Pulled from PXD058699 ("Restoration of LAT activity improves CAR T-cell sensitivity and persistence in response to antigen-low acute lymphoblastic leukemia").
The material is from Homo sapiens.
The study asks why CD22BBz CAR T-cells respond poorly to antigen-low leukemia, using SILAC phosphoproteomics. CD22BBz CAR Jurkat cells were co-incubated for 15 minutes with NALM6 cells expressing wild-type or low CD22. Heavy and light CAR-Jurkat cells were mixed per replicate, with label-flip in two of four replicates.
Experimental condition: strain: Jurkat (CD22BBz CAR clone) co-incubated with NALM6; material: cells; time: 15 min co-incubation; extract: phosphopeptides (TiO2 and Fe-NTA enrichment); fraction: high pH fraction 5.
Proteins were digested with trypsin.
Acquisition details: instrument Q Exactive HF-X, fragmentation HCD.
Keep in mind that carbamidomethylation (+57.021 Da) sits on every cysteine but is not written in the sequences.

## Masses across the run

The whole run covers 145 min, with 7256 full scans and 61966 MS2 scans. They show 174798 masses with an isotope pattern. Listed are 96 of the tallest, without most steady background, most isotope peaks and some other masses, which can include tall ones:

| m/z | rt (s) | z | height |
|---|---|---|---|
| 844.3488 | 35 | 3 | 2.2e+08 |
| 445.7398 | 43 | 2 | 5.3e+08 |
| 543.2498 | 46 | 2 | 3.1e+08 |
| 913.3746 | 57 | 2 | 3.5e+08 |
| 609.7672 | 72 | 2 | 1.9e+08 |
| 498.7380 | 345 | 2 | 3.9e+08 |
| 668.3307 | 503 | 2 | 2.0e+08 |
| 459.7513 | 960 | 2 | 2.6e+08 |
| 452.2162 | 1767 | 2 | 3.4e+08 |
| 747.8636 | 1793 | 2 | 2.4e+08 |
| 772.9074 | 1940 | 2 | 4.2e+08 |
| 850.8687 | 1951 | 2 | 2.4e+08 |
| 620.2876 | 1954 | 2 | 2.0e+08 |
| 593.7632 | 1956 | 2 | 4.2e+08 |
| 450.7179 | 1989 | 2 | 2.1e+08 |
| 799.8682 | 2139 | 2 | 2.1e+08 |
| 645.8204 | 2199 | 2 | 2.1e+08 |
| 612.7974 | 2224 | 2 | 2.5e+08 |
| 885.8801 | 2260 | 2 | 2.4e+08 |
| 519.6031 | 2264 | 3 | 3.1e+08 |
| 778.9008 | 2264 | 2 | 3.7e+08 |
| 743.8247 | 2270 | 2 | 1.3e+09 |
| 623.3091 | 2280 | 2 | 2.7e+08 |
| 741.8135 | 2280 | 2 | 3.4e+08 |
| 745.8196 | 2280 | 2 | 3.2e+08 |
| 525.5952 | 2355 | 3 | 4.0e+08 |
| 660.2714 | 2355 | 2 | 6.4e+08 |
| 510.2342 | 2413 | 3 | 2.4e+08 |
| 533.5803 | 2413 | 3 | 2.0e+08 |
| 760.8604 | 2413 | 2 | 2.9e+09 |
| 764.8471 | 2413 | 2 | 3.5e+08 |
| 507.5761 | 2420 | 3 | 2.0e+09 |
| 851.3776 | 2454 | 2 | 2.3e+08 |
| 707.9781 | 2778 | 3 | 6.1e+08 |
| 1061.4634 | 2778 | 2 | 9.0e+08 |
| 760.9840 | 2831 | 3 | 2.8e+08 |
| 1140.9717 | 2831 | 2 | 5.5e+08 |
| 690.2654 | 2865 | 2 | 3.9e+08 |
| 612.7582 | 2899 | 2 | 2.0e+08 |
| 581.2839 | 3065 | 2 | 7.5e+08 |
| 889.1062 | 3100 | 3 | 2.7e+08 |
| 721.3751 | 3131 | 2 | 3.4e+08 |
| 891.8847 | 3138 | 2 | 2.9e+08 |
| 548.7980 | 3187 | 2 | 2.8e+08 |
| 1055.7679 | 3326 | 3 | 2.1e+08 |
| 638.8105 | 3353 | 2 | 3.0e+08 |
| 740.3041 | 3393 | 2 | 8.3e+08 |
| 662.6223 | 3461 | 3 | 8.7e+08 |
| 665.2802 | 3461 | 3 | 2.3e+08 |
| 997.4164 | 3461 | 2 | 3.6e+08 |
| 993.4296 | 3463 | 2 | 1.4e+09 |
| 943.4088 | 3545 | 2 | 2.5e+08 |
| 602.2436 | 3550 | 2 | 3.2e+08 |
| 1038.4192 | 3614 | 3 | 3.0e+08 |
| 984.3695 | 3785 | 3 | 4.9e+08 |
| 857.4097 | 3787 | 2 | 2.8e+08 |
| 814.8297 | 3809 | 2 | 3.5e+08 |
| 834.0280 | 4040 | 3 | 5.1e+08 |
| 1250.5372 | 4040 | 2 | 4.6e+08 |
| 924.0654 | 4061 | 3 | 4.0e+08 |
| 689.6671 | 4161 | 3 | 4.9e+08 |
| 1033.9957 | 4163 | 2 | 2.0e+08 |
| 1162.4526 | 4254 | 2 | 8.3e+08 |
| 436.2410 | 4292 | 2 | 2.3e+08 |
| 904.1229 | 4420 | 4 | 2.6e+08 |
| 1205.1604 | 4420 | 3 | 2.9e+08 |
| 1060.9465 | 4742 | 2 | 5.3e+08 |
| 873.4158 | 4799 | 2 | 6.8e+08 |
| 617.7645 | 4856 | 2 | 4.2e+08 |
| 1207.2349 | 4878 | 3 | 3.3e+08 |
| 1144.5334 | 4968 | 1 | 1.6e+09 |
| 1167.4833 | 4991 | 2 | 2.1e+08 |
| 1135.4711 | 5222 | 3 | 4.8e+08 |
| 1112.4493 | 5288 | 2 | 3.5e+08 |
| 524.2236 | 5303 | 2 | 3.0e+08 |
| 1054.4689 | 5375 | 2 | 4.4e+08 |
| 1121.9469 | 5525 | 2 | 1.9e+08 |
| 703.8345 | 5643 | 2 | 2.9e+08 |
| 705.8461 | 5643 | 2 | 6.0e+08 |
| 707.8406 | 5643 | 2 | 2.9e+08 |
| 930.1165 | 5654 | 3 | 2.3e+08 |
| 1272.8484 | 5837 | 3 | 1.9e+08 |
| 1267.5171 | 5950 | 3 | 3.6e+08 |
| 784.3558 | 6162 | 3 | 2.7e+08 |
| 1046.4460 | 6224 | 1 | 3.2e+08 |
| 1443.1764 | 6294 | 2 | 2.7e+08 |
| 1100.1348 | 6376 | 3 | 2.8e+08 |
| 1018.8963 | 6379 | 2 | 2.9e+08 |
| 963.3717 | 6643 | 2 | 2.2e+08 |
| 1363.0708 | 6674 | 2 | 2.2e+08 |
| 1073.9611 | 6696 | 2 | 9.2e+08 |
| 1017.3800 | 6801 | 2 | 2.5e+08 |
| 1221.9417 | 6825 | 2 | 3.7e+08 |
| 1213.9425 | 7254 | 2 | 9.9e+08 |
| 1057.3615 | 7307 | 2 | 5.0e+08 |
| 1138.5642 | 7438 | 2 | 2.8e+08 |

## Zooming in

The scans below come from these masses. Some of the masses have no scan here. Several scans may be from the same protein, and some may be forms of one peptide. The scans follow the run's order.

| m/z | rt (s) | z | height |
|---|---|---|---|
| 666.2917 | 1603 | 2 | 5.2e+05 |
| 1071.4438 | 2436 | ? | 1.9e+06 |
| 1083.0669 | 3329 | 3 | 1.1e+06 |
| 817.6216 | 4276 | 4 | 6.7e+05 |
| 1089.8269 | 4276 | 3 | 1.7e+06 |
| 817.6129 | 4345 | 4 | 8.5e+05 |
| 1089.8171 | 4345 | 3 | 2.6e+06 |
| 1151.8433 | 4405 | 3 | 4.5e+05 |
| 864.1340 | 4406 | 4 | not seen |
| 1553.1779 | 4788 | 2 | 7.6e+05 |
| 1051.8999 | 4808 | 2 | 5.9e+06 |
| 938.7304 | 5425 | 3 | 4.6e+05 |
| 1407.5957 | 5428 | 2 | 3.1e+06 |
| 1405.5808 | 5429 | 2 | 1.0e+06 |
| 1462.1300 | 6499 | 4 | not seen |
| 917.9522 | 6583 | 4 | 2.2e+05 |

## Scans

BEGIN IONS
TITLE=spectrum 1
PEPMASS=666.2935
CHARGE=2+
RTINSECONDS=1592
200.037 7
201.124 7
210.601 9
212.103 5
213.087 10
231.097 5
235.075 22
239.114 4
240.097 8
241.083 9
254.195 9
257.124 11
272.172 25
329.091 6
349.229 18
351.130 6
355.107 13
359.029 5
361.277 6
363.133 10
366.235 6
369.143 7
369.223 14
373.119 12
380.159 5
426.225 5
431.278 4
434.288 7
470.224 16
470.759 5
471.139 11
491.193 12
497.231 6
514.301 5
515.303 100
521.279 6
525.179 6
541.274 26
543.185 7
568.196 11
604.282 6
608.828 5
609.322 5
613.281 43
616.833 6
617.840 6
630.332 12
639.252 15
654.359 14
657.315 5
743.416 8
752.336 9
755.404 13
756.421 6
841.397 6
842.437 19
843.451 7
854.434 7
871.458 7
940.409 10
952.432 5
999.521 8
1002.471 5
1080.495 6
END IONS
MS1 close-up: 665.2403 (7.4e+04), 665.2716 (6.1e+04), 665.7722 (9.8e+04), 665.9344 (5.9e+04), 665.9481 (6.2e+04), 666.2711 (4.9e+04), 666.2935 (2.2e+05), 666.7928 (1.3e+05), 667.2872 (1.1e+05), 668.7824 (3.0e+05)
Peak identities: 349.229: y3, 613.281: y5, 841.397: y7, 235.075: b2, 363.133: b3, 491.193: b4, 604.282: b5, 515.303: y5-H3PO4, 630.332: y6-H3PO4, 743.416: y7-H3PO4, 952.432: y8-NH3
Peptide: SM(+15.99)QQLDPS(+79.97)PAR(+6.02) [99%]

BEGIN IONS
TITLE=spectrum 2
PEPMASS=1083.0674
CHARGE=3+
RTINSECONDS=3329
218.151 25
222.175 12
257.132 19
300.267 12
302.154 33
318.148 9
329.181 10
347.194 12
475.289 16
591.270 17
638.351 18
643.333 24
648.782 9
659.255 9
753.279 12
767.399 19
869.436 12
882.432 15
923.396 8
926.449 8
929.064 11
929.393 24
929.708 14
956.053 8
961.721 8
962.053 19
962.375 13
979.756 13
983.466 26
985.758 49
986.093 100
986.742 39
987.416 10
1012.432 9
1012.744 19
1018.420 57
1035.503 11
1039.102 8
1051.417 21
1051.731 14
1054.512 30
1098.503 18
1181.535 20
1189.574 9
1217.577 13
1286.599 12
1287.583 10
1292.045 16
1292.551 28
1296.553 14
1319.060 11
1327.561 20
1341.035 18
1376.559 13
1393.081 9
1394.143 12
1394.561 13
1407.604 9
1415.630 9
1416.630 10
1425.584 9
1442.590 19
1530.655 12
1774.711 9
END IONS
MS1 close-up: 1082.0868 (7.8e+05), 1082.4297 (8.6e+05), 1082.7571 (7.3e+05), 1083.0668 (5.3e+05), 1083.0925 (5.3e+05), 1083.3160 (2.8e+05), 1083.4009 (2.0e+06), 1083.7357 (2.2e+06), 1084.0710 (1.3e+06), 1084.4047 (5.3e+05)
Peak identities: 218.151: y2, 347.194: y3, 475.289: y4, 638.351: y5, 767.399: y6, 882.432: y7, 983.466: y8, 1098.503: y9, 1394.561: y11, 318.148: b3, 329.181: y3-H2O, 1181.535: y10-H3PO4, 591.270: y10-H3PO4++, 1296.553: y11-H3PO4, 648.782: y11-H3PO4++, 1425.584: y12-H3PO4, 753.279: y12-H2O++
Peptide: GLM(+15.99)AGGRPEGQY(+79.97)S(+79.97)EDEDT(+79.97)DTDEYKEAK [55%]

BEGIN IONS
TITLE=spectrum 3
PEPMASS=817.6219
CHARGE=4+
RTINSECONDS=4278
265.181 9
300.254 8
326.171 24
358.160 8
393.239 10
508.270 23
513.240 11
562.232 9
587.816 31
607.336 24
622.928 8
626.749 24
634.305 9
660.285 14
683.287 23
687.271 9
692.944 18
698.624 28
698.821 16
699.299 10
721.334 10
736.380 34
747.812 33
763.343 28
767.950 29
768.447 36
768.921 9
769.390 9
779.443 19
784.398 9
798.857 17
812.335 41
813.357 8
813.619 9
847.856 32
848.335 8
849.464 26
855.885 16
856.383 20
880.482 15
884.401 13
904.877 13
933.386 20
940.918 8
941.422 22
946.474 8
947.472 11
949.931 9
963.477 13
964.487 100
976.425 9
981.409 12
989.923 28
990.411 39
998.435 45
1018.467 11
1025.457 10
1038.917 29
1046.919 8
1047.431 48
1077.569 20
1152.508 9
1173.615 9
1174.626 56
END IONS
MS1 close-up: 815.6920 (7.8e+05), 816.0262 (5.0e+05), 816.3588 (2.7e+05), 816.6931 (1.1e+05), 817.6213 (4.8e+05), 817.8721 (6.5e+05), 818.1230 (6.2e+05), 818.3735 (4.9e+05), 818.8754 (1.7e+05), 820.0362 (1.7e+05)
Peak identities: 265.181: y2, 393.239: y3, 508.270: y4, 607.336: y5, 736.380: y6, 849.464: y7, 964.487: y8, 1077.569: y9, 1174.626: y10, 587.816: y10++, 562.232: b8++, 626.749: b9++, 683.287: b10++, 747.812: b11++, 812.335: b12++, 847.856: b13++, 904.877: b14++, 933.386: b15++, 990.411: b16++, 1047.431: b17++, 698.624: b17+++, 1152.508: b19++, 946.474: y8-H2O, 947.472: y8-NH3, 1025.457: b8-H3PO4, 513.240: b8-H3PO4++, 634.305: b10-H3PO4++, 698.821: b11-H3PO4++, 763.343: b12-H3PO4++, 798.857: b13-H3PO4++, 855.885: b14-H3PO4++, 884.401: b15-H3PO4++, 941.422: b16-H3PO4++, 981.409: b16-H2O++, 998.435: b17-H3PO4++, 1038.917: b17-NH3++, 813.357: p-NH3++++, 326.171: int PID, 358.160: int DEL, 856.383: b14-H3PO4++ isotope
Peptide: R(+6.02)ER(+6.02)EES(+79.97)EDELEEANGNNPIDIEVDQNK(+4.03) [99%]

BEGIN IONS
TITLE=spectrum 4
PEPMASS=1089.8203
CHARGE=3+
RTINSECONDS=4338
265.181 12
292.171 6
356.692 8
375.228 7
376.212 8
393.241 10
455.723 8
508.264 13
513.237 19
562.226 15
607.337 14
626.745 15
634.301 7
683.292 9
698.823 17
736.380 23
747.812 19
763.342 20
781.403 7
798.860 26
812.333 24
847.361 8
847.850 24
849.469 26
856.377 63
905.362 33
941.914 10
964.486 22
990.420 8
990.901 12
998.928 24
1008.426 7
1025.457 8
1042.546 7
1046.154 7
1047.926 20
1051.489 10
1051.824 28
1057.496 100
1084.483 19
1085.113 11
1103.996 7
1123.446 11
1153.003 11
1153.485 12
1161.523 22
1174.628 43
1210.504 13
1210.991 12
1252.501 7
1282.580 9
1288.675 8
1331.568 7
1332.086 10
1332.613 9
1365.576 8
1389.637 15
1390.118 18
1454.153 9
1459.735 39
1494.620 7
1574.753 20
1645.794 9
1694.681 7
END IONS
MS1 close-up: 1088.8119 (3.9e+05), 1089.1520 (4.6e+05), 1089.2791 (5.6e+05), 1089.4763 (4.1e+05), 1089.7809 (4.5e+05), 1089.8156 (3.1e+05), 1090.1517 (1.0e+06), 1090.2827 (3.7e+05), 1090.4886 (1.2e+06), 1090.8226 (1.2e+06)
The same neutral mass as scan 3, at another charge. Recurring here: that scan's y2, y3, y4, y5, y6, y7, y8 and y10.
Peak identities: 265.181: y2, 393.241: y3, 508.264: y4, 607.337: y5, 736.380: y6, 849.469: y7, 964.486: y8, 1174.628: y10, 1288.675: y11, 1459.735: y13, 292.171: b2, 356.692: b5++, 1008.426: b7, 1123.446: b8, 562.226: b8++, 1252.501: b9, 626.745: b9++, 1365.576: b10, 683.292: b10++, 1494.620: b11, 747.812: b11++, 812.333: b12++, 1694.681: b13, 847.850: b13++, 990.420: b16++, 375.228: y3-H2O, 376.212: y3-NH3, 781.403: b6-H3PO4, 455.723: b7-H3PO4++, 1025.457: b8-H3PO4, 513.237: b8-H3PO4++, 634.301: b10-H3PO4++, 698.823: b11-H3PO4++, 763.342: b12-H3PO4++, 798.860: b13-H3PO4++
Peptide: R(+6.02)ER(+6.02)EES(+79.97)EDELEEANGNNPIDIEVDQNK(+4.03) [90%]

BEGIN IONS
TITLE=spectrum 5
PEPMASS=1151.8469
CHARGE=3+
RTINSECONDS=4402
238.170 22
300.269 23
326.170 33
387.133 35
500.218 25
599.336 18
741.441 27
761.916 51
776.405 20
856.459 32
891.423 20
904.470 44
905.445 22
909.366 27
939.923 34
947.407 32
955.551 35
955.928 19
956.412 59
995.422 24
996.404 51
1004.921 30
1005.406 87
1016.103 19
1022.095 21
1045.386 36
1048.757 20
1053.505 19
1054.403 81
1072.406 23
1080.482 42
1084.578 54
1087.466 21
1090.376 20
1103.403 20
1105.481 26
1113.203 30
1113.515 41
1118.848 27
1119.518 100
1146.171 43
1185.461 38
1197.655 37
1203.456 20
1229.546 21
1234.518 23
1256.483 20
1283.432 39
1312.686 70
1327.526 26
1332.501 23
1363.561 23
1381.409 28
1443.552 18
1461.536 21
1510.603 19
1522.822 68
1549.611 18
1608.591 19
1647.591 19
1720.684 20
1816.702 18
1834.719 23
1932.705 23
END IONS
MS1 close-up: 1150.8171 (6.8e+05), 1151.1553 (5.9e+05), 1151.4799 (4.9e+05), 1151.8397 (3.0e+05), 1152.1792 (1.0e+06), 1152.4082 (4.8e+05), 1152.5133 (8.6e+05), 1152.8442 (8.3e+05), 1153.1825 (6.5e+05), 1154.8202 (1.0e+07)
Peak identities: 238.170: y2, 741.441: y6, 856.459: y7, 1084.578: y9, 1197.655: y10, 599.336: y10++, 1312.686: y11, 1522.822: y13, 761.916: y13++, 904.470: y16++, 1090.376: b8, 1203.456: b9, 1332.501: b10, 1461.536: b11, 1105.481: b9-H3PO4, 1185.461: b9-H2O, 1234.518: b10-H3PO4, 1363.561: b11-H3PO4, 1443.552: b11-H2O, 1146.171: p-NH3+++, 326.170: int PID
Peptide: ER(+6.02)EES(+79.97)EDELEEANGNNPIDIEVDQNK(+4.03)ESK(+4.03) [90%]

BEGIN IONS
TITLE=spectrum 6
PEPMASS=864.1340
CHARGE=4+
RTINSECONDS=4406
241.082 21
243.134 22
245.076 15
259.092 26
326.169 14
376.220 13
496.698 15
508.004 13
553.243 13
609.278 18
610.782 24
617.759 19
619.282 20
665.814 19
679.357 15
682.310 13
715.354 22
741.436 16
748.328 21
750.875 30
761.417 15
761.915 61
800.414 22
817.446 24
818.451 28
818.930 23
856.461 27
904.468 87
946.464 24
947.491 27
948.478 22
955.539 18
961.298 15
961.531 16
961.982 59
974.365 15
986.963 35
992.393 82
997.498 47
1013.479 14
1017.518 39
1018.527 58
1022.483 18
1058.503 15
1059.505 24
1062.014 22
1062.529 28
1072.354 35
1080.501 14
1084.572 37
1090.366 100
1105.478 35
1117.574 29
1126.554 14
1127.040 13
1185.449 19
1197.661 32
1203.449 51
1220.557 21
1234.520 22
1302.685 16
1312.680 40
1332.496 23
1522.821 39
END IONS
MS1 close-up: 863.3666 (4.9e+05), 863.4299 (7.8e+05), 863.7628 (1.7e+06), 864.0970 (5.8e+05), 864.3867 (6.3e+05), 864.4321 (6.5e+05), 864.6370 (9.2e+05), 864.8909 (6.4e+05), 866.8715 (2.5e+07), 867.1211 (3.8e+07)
Same neutral mass as scan 5, in a different charge state and at about the same time. Recurring here: scan 5's y6, y7, y9, y10, y11, y13, y13++ and y16++.
Peak identities: 741.436: y6, 856.461: y7, 955.539: y8, 1084.572: y9, 1197.661: y10, 1312.680: y11, 1522.821: y13, 761.915: y13++, 818.930: y14++, 904.468: y16++, 1090.366: b8, 1203.449: b9, 1332.496: b10, 619.282: b5-H3PO4, 748.328: b6-H3PO4, 992.393: b8-H3PO4, 1072.354: b8-H2O, 496.698: b8-H3PO4++, 1105.478: b9-H3PO4, 1185.449: b9-H2O, 553.243: b9-H3PO4++, 1234.520: b10-H3PO4, 617.759: b10-H3PO4++, 241.082: int EE-H2O, 243.134: int EL, 245.076: int ED, 259.092: int EE, 326.169: int PID
Peptide: ER(+6.02)EES(+79.97)EDELEEANGNNPIDIEVDQNK(+4.03)ESK(+4.03) [90%]

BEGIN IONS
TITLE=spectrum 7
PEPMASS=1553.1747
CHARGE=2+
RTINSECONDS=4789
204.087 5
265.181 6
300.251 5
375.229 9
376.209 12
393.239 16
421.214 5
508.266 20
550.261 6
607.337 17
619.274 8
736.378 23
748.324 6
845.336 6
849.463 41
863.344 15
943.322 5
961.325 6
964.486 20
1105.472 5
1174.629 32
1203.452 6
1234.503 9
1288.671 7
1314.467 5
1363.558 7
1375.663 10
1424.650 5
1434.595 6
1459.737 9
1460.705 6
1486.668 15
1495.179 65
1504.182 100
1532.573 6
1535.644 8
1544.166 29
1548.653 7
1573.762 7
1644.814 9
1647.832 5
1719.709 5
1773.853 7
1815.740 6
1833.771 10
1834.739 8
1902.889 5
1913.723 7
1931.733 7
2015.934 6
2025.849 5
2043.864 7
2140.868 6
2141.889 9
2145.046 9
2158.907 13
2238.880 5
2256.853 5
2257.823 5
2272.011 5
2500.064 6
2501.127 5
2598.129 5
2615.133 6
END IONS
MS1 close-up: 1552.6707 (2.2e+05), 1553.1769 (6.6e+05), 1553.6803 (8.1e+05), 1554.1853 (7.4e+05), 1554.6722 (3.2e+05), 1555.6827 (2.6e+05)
Compared with scan 4, the neutral mass is about 162.10 Da lighter. Shared peaks include scan 4's y4, y5, y6, y7, y8, y10, y11 and y13. Moved by the same mass: that scan's b8 to 961.325 (b7 here), b10 to 1203.452 (b9 here), b13 to 1532.573 (b12 here).
Peak identities: 265.181: y2, 393.239: y3, 508.266: y4, 607.337: y5, 736.378: y6, 849.463: y7, 964.486: y8, 1174.629: y10, 1288.671: y11, 1459.737: y13, 1573.762: y14, 1644.814: y15, 1773.853: y16, 1902.889: y17, 2145.046: y19, 421.214: b3, 550.261: b4, 961.325: b7, 1203.452: b9, 1532.573: b12, 1931.733: b16, 2141.889: b18, 375.229: y3-H2O, 376.209: y3-NH3, 619.274: b5-H3PO4, 748.324: b6-H3PO4, 863.344: b7-H3PO4, 943.322: b7-H2O, 1105.472: b9-H3PO4, 1234.503: b10-H3PO4, 1314.467: b10-H2O, 1363.558: b11-H3PO4, 1434.595: b12-H3PO4, 1548.653: b13-H3PO4, 1719.709: b15-H3PO4, 1913.723: b16-H2O, 2043.864: b18-H3PO4, 2158.907: b19-H3PO4, 2238.880: b19-H2O, 2272.011: b20-H3PO4, 2615.133: b23-H3PO4, 1504.182: p-H3PO4++, 1544.166: p-H2O++
Peptide: ER(+6.02)EES(+79.97)EDELEEANGNNPIDIEVDQNK(+4.03) [99%]

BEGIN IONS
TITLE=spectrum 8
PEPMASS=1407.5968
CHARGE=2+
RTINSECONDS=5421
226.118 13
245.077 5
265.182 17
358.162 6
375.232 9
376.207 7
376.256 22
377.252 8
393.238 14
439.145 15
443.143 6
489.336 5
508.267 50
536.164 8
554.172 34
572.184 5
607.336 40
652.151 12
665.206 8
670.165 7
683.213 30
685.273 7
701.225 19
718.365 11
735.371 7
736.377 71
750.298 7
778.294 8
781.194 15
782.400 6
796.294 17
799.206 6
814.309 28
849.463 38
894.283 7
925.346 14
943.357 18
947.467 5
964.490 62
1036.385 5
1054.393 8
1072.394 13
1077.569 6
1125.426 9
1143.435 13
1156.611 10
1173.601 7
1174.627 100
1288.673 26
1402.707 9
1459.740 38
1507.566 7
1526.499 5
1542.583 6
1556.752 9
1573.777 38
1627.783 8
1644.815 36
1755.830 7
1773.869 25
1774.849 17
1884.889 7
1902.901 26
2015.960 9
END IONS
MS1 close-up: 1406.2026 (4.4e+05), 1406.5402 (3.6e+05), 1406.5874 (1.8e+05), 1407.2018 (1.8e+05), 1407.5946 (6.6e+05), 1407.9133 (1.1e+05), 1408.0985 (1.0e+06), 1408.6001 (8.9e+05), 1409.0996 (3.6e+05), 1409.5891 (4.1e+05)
Relative to scan 7, this peptide measures about 291.16 Da lighter. Shared peaks include scan 7's y8, y10, y11, y13, y14, y15, y16 and y17. Shifted by that mass: scan 7's b7 to 670.165 (b5 here).
Peak identities: 265.182: y2, 393.238: y3, 508.267: y4, 607.336: y5, 736.377: y6, 849.463: y7, 964.490: y8, 1077.569: y9, 1174.627: y10, 1288.673: y11, 1402.707: y12, 1459.740: y13, 1573.777: y14, 1644.815: y15, 1773.869: y16, 1902.901: y17, 670.165: b5, 799.206: b6, 375.232: y3-H2O, 718.365: y6-H2O, 947.467: y8-NH3, 1156.611: y10-H2O, 1556.752: y14-NH3, 1627.783: y15-NH3, 1755.830: y16-H2O, 1884.889: y17-H2O, 572.184: b5-H3PO4, 652.151: b5-H2O, 701.225: b6-H3PO4, 781.194: b6-H2O, 814.309: b7-H3PO4, 894.283: b7-H2O, 943.357: b8-H3PO4, 1072.394: b9-H3PO4, 1143.435: b10-H3PO4, 1542.583: b14-H3PO4, 245.077: int ED, 358.162: int DEL
Peptide: EES(+79.97)EDELEEANGNNPIDIEVDQNK(+4.03) [99%]

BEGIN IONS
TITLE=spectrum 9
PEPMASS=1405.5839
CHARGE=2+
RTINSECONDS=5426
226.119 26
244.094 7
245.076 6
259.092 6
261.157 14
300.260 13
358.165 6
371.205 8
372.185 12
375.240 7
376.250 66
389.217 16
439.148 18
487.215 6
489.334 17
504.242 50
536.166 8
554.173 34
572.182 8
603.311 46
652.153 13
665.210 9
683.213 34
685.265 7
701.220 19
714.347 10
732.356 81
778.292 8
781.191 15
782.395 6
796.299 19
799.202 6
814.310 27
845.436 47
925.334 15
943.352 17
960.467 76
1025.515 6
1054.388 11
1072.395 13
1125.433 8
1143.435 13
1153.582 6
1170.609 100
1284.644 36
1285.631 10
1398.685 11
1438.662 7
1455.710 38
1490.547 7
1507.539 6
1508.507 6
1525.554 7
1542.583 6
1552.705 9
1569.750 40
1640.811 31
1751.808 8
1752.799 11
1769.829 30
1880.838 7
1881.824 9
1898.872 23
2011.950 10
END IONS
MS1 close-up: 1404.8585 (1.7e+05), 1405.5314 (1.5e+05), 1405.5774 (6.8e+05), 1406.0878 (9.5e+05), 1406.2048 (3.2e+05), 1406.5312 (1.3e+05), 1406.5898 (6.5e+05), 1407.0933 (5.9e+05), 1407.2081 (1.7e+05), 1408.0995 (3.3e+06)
Relative to scan 8, the neutral mass is about 4.03 Da lighter. Recurring here: scan 8's b6. Shifted by that mass: scan 8's y2 to 261.157, y3 to 389.217, y4 to 504.242, y5 to 603.311, y6 to 732.356.
Peak identities: 261.157: y2, 389.217: y3, 504.242: y4, 603.311: y5, 732.356: y6, 845.436: y7, 960.467: y8, 1170.609: y10, 1284.644: y11, 1398.685: y12, 1455.710: y13, 1569.750: y14, 1769.829: y16, 1898.872: y17, 2011.950: y18, 259.092: b2, 799.202: b6, 371.205: y3-H2O, 372.185: y3-NH3, 487.215: y4-NH3, 714.347: y6-H2O, 1153.582: y10-NH3, 1751.808: y16-H2O, 1752.799: y16-NH3, 572.182: b5-H3PO4, 652.153: b5-H2O, 701.220: b6-H3PO4, 781.191: b6-H2O, 814.310: b7-H3PO4, 943.352: b8-H3PO4, 1072.395: b9-H3PO4, 1143.435: b10-H3PO4, 1508.507: b13-H2O, 1542.583: b14-H3PO4, 244.094: int DQ, 245.076: int ED
Peptide: EES(+79.97)EDELEEANGNNPIDIEVDQNK [99%]

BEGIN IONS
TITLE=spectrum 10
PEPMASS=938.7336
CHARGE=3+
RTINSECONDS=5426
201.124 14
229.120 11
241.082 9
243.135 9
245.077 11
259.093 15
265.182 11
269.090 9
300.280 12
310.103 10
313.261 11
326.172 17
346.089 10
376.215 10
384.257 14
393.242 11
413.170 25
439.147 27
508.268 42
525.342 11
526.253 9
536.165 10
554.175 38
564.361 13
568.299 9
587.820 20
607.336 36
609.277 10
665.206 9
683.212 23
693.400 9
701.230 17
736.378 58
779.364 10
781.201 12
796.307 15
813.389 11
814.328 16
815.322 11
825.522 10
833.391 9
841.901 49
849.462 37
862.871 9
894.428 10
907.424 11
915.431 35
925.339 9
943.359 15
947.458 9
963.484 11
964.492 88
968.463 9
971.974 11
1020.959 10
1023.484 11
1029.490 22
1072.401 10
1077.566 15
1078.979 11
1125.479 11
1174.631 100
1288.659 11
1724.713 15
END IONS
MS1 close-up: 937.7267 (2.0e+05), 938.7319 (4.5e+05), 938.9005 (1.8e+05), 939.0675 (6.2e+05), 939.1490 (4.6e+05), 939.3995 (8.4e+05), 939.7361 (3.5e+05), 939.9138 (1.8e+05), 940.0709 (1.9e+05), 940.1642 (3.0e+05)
Same neutral mass as scan 8, in a different charge state and at about the same time. Recurring here: that scan's y3, y4, y5, y6, y7, y8, y9 and y10.
Peak identities: 265.182: y2, 393.242: y3, 508.268: y4, 607.336: y5, 736.378: y6, 849.462: y7, 964.492: y8, 1077.566: y9, 1174.631: y10, 587.820: y10++, 259.093: b2, 376.215: y3-NH3, 947.458: y8-NH3, 241.082: b2-H2O, 701.230: b6-H3PO4, 781.201: b6-H2O, 943.359: b8-H3PO4, 1072.401: b9-H3PO4, 201.124: int ID-CO, 229.120: int ID, 243.135: int EL, 245.077: int ED, 326.172: int PID, 568.299: int PIDIE
Peptide: EES(+79.97)EDELEEANGNNPIDIEVDQNK(+4.03) [99%]

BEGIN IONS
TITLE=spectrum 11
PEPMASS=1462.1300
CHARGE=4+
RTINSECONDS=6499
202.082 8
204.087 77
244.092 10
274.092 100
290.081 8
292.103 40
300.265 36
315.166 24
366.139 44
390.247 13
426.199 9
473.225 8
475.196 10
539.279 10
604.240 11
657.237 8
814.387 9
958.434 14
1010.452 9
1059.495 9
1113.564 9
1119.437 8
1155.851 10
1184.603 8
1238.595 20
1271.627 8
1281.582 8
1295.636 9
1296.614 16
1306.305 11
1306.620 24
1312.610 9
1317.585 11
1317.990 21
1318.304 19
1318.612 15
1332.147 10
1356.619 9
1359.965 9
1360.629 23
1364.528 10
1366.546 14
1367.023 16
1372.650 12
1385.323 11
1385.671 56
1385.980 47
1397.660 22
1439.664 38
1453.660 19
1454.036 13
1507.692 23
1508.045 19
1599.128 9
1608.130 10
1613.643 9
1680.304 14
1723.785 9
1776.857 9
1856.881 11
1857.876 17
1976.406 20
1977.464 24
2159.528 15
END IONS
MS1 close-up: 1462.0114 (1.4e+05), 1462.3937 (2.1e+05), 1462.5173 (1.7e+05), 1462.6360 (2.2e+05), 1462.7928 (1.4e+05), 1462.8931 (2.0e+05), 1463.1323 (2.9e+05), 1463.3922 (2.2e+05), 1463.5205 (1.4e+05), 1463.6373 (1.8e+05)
Peak identities: -
Peptide: no confident match

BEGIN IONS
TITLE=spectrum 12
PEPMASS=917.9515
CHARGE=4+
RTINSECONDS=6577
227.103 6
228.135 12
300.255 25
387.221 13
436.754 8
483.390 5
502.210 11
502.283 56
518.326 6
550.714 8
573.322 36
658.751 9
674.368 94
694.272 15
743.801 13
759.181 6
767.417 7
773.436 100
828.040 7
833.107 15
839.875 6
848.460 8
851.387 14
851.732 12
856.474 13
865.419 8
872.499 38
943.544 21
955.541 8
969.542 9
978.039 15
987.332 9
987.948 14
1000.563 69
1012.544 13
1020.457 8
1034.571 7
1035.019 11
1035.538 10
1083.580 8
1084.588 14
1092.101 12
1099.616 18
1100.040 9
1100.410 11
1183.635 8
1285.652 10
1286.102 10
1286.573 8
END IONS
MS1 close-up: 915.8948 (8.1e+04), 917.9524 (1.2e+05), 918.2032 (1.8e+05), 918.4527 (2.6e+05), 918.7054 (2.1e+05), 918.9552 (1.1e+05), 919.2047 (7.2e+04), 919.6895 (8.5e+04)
Peak identities: 502.283: y4, 573.322: y5, 674.368: y6, 773.436: y7, 387.221: y7++, 872.499: y8, 436.754: y8++, 943.544: y9, 1000.563: y10, 1099.616: y11, 848.460: y17++, 978.039: y19++, 1092.101: y21++, 987.332: b8, 1100.410: b9, 969.542: y19-NH3++, 1083.580: y21-NH3++, 1100.040: b20-H3PO4++, 227.103: int PE, 228.135: int AVG
Peptide: VAS(+79.97)CSCELLTDAVDLPR(+6.02)PPETTAVGAVVTAPHSR(+6.02) [45%]; VASCS(+79.97)CELLTDAVDLPR(+6.02)PPETTAVGAVVTAPHSR(+6.02) [40%]

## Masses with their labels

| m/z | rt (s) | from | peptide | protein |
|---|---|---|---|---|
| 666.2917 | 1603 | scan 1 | SM(+15.99)QQLDPS(+79.97)PAR(+6.02) | DSN1 |
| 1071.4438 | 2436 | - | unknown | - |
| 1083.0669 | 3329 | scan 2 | GLM(+15.99)AGGRPEGQY(+79.97)S(+79.97)EDEDT(+79.97)DTDEYKEAK (uncertain) | RIC8A, if the peptide is right |
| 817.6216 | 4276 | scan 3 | R(+6.02)ER(+6.02)EES(+79.97)EDELEEANGNNPIDIEVDQNK(+4.03) | RCOR1 |
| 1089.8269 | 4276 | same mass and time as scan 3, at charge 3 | R(+6.02)ER(+6.02)EES(+79.97)EDELEEANGNNPIDIEVDQNK(+4.03) | RCOR1 |
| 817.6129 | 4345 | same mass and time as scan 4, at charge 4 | R(+6.02)ER(+6.02)EES(+79.97)EDELEEANGNNPIDIEVDQNK(+4.03) | RCOR1 |
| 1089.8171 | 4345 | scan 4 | R(+6.02)ER(+6.02)EES(+79.97)EDELEEANGNNPIDIEVDQNK(+4.03) | RCOR1 |
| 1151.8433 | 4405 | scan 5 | ER(+6.02)EES(+79.97)EDELEEANGNNPIDIEVDQNK(+4.03)ESK(+4.03) | RCOR1 |
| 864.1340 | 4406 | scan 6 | ER(+6.02)EES(+79.97)EDELEEANGNNPIDIEVDQNK(+4.03)ESK(+4.03) | RCOR1 |
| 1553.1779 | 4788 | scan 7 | ER(+6.02)EES(+79.97)EDELEEANGNNPIDIEVDQNK(+4.03) | RCOR1 |
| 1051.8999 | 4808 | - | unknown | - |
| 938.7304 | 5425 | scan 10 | EES(+79.97)EDELEEANGNNPIDIEVDQNK(+4.03) | RCOR1 |
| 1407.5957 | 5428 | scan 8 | EES(+79.97)EDELEEANGNNPIDIEVDQNK(+4.03) | RCOR1 |
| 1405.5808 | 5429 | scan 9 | EES(+79.97)EDELEEANGNNPIDIEVDQNK | RCOR1 |
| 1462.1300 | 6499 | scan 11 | unknown | - |
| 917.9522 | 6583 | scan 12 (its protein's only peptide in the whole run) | VAS(+79.97)CSCELLTDAVDLPR(+6.02)PPETTAVGAVVTAPHSR(+6.02) (site uncertain) | SH2B2 (rests on one peptide) |

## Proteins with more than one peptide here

- Scans 3, 4, 5, 6, 7, 8, 9 and 10: 4 peptides of REST corepressor 1 (RCOR1, Q9UKL0). These scans cover residues 255-284 of its 485 residues.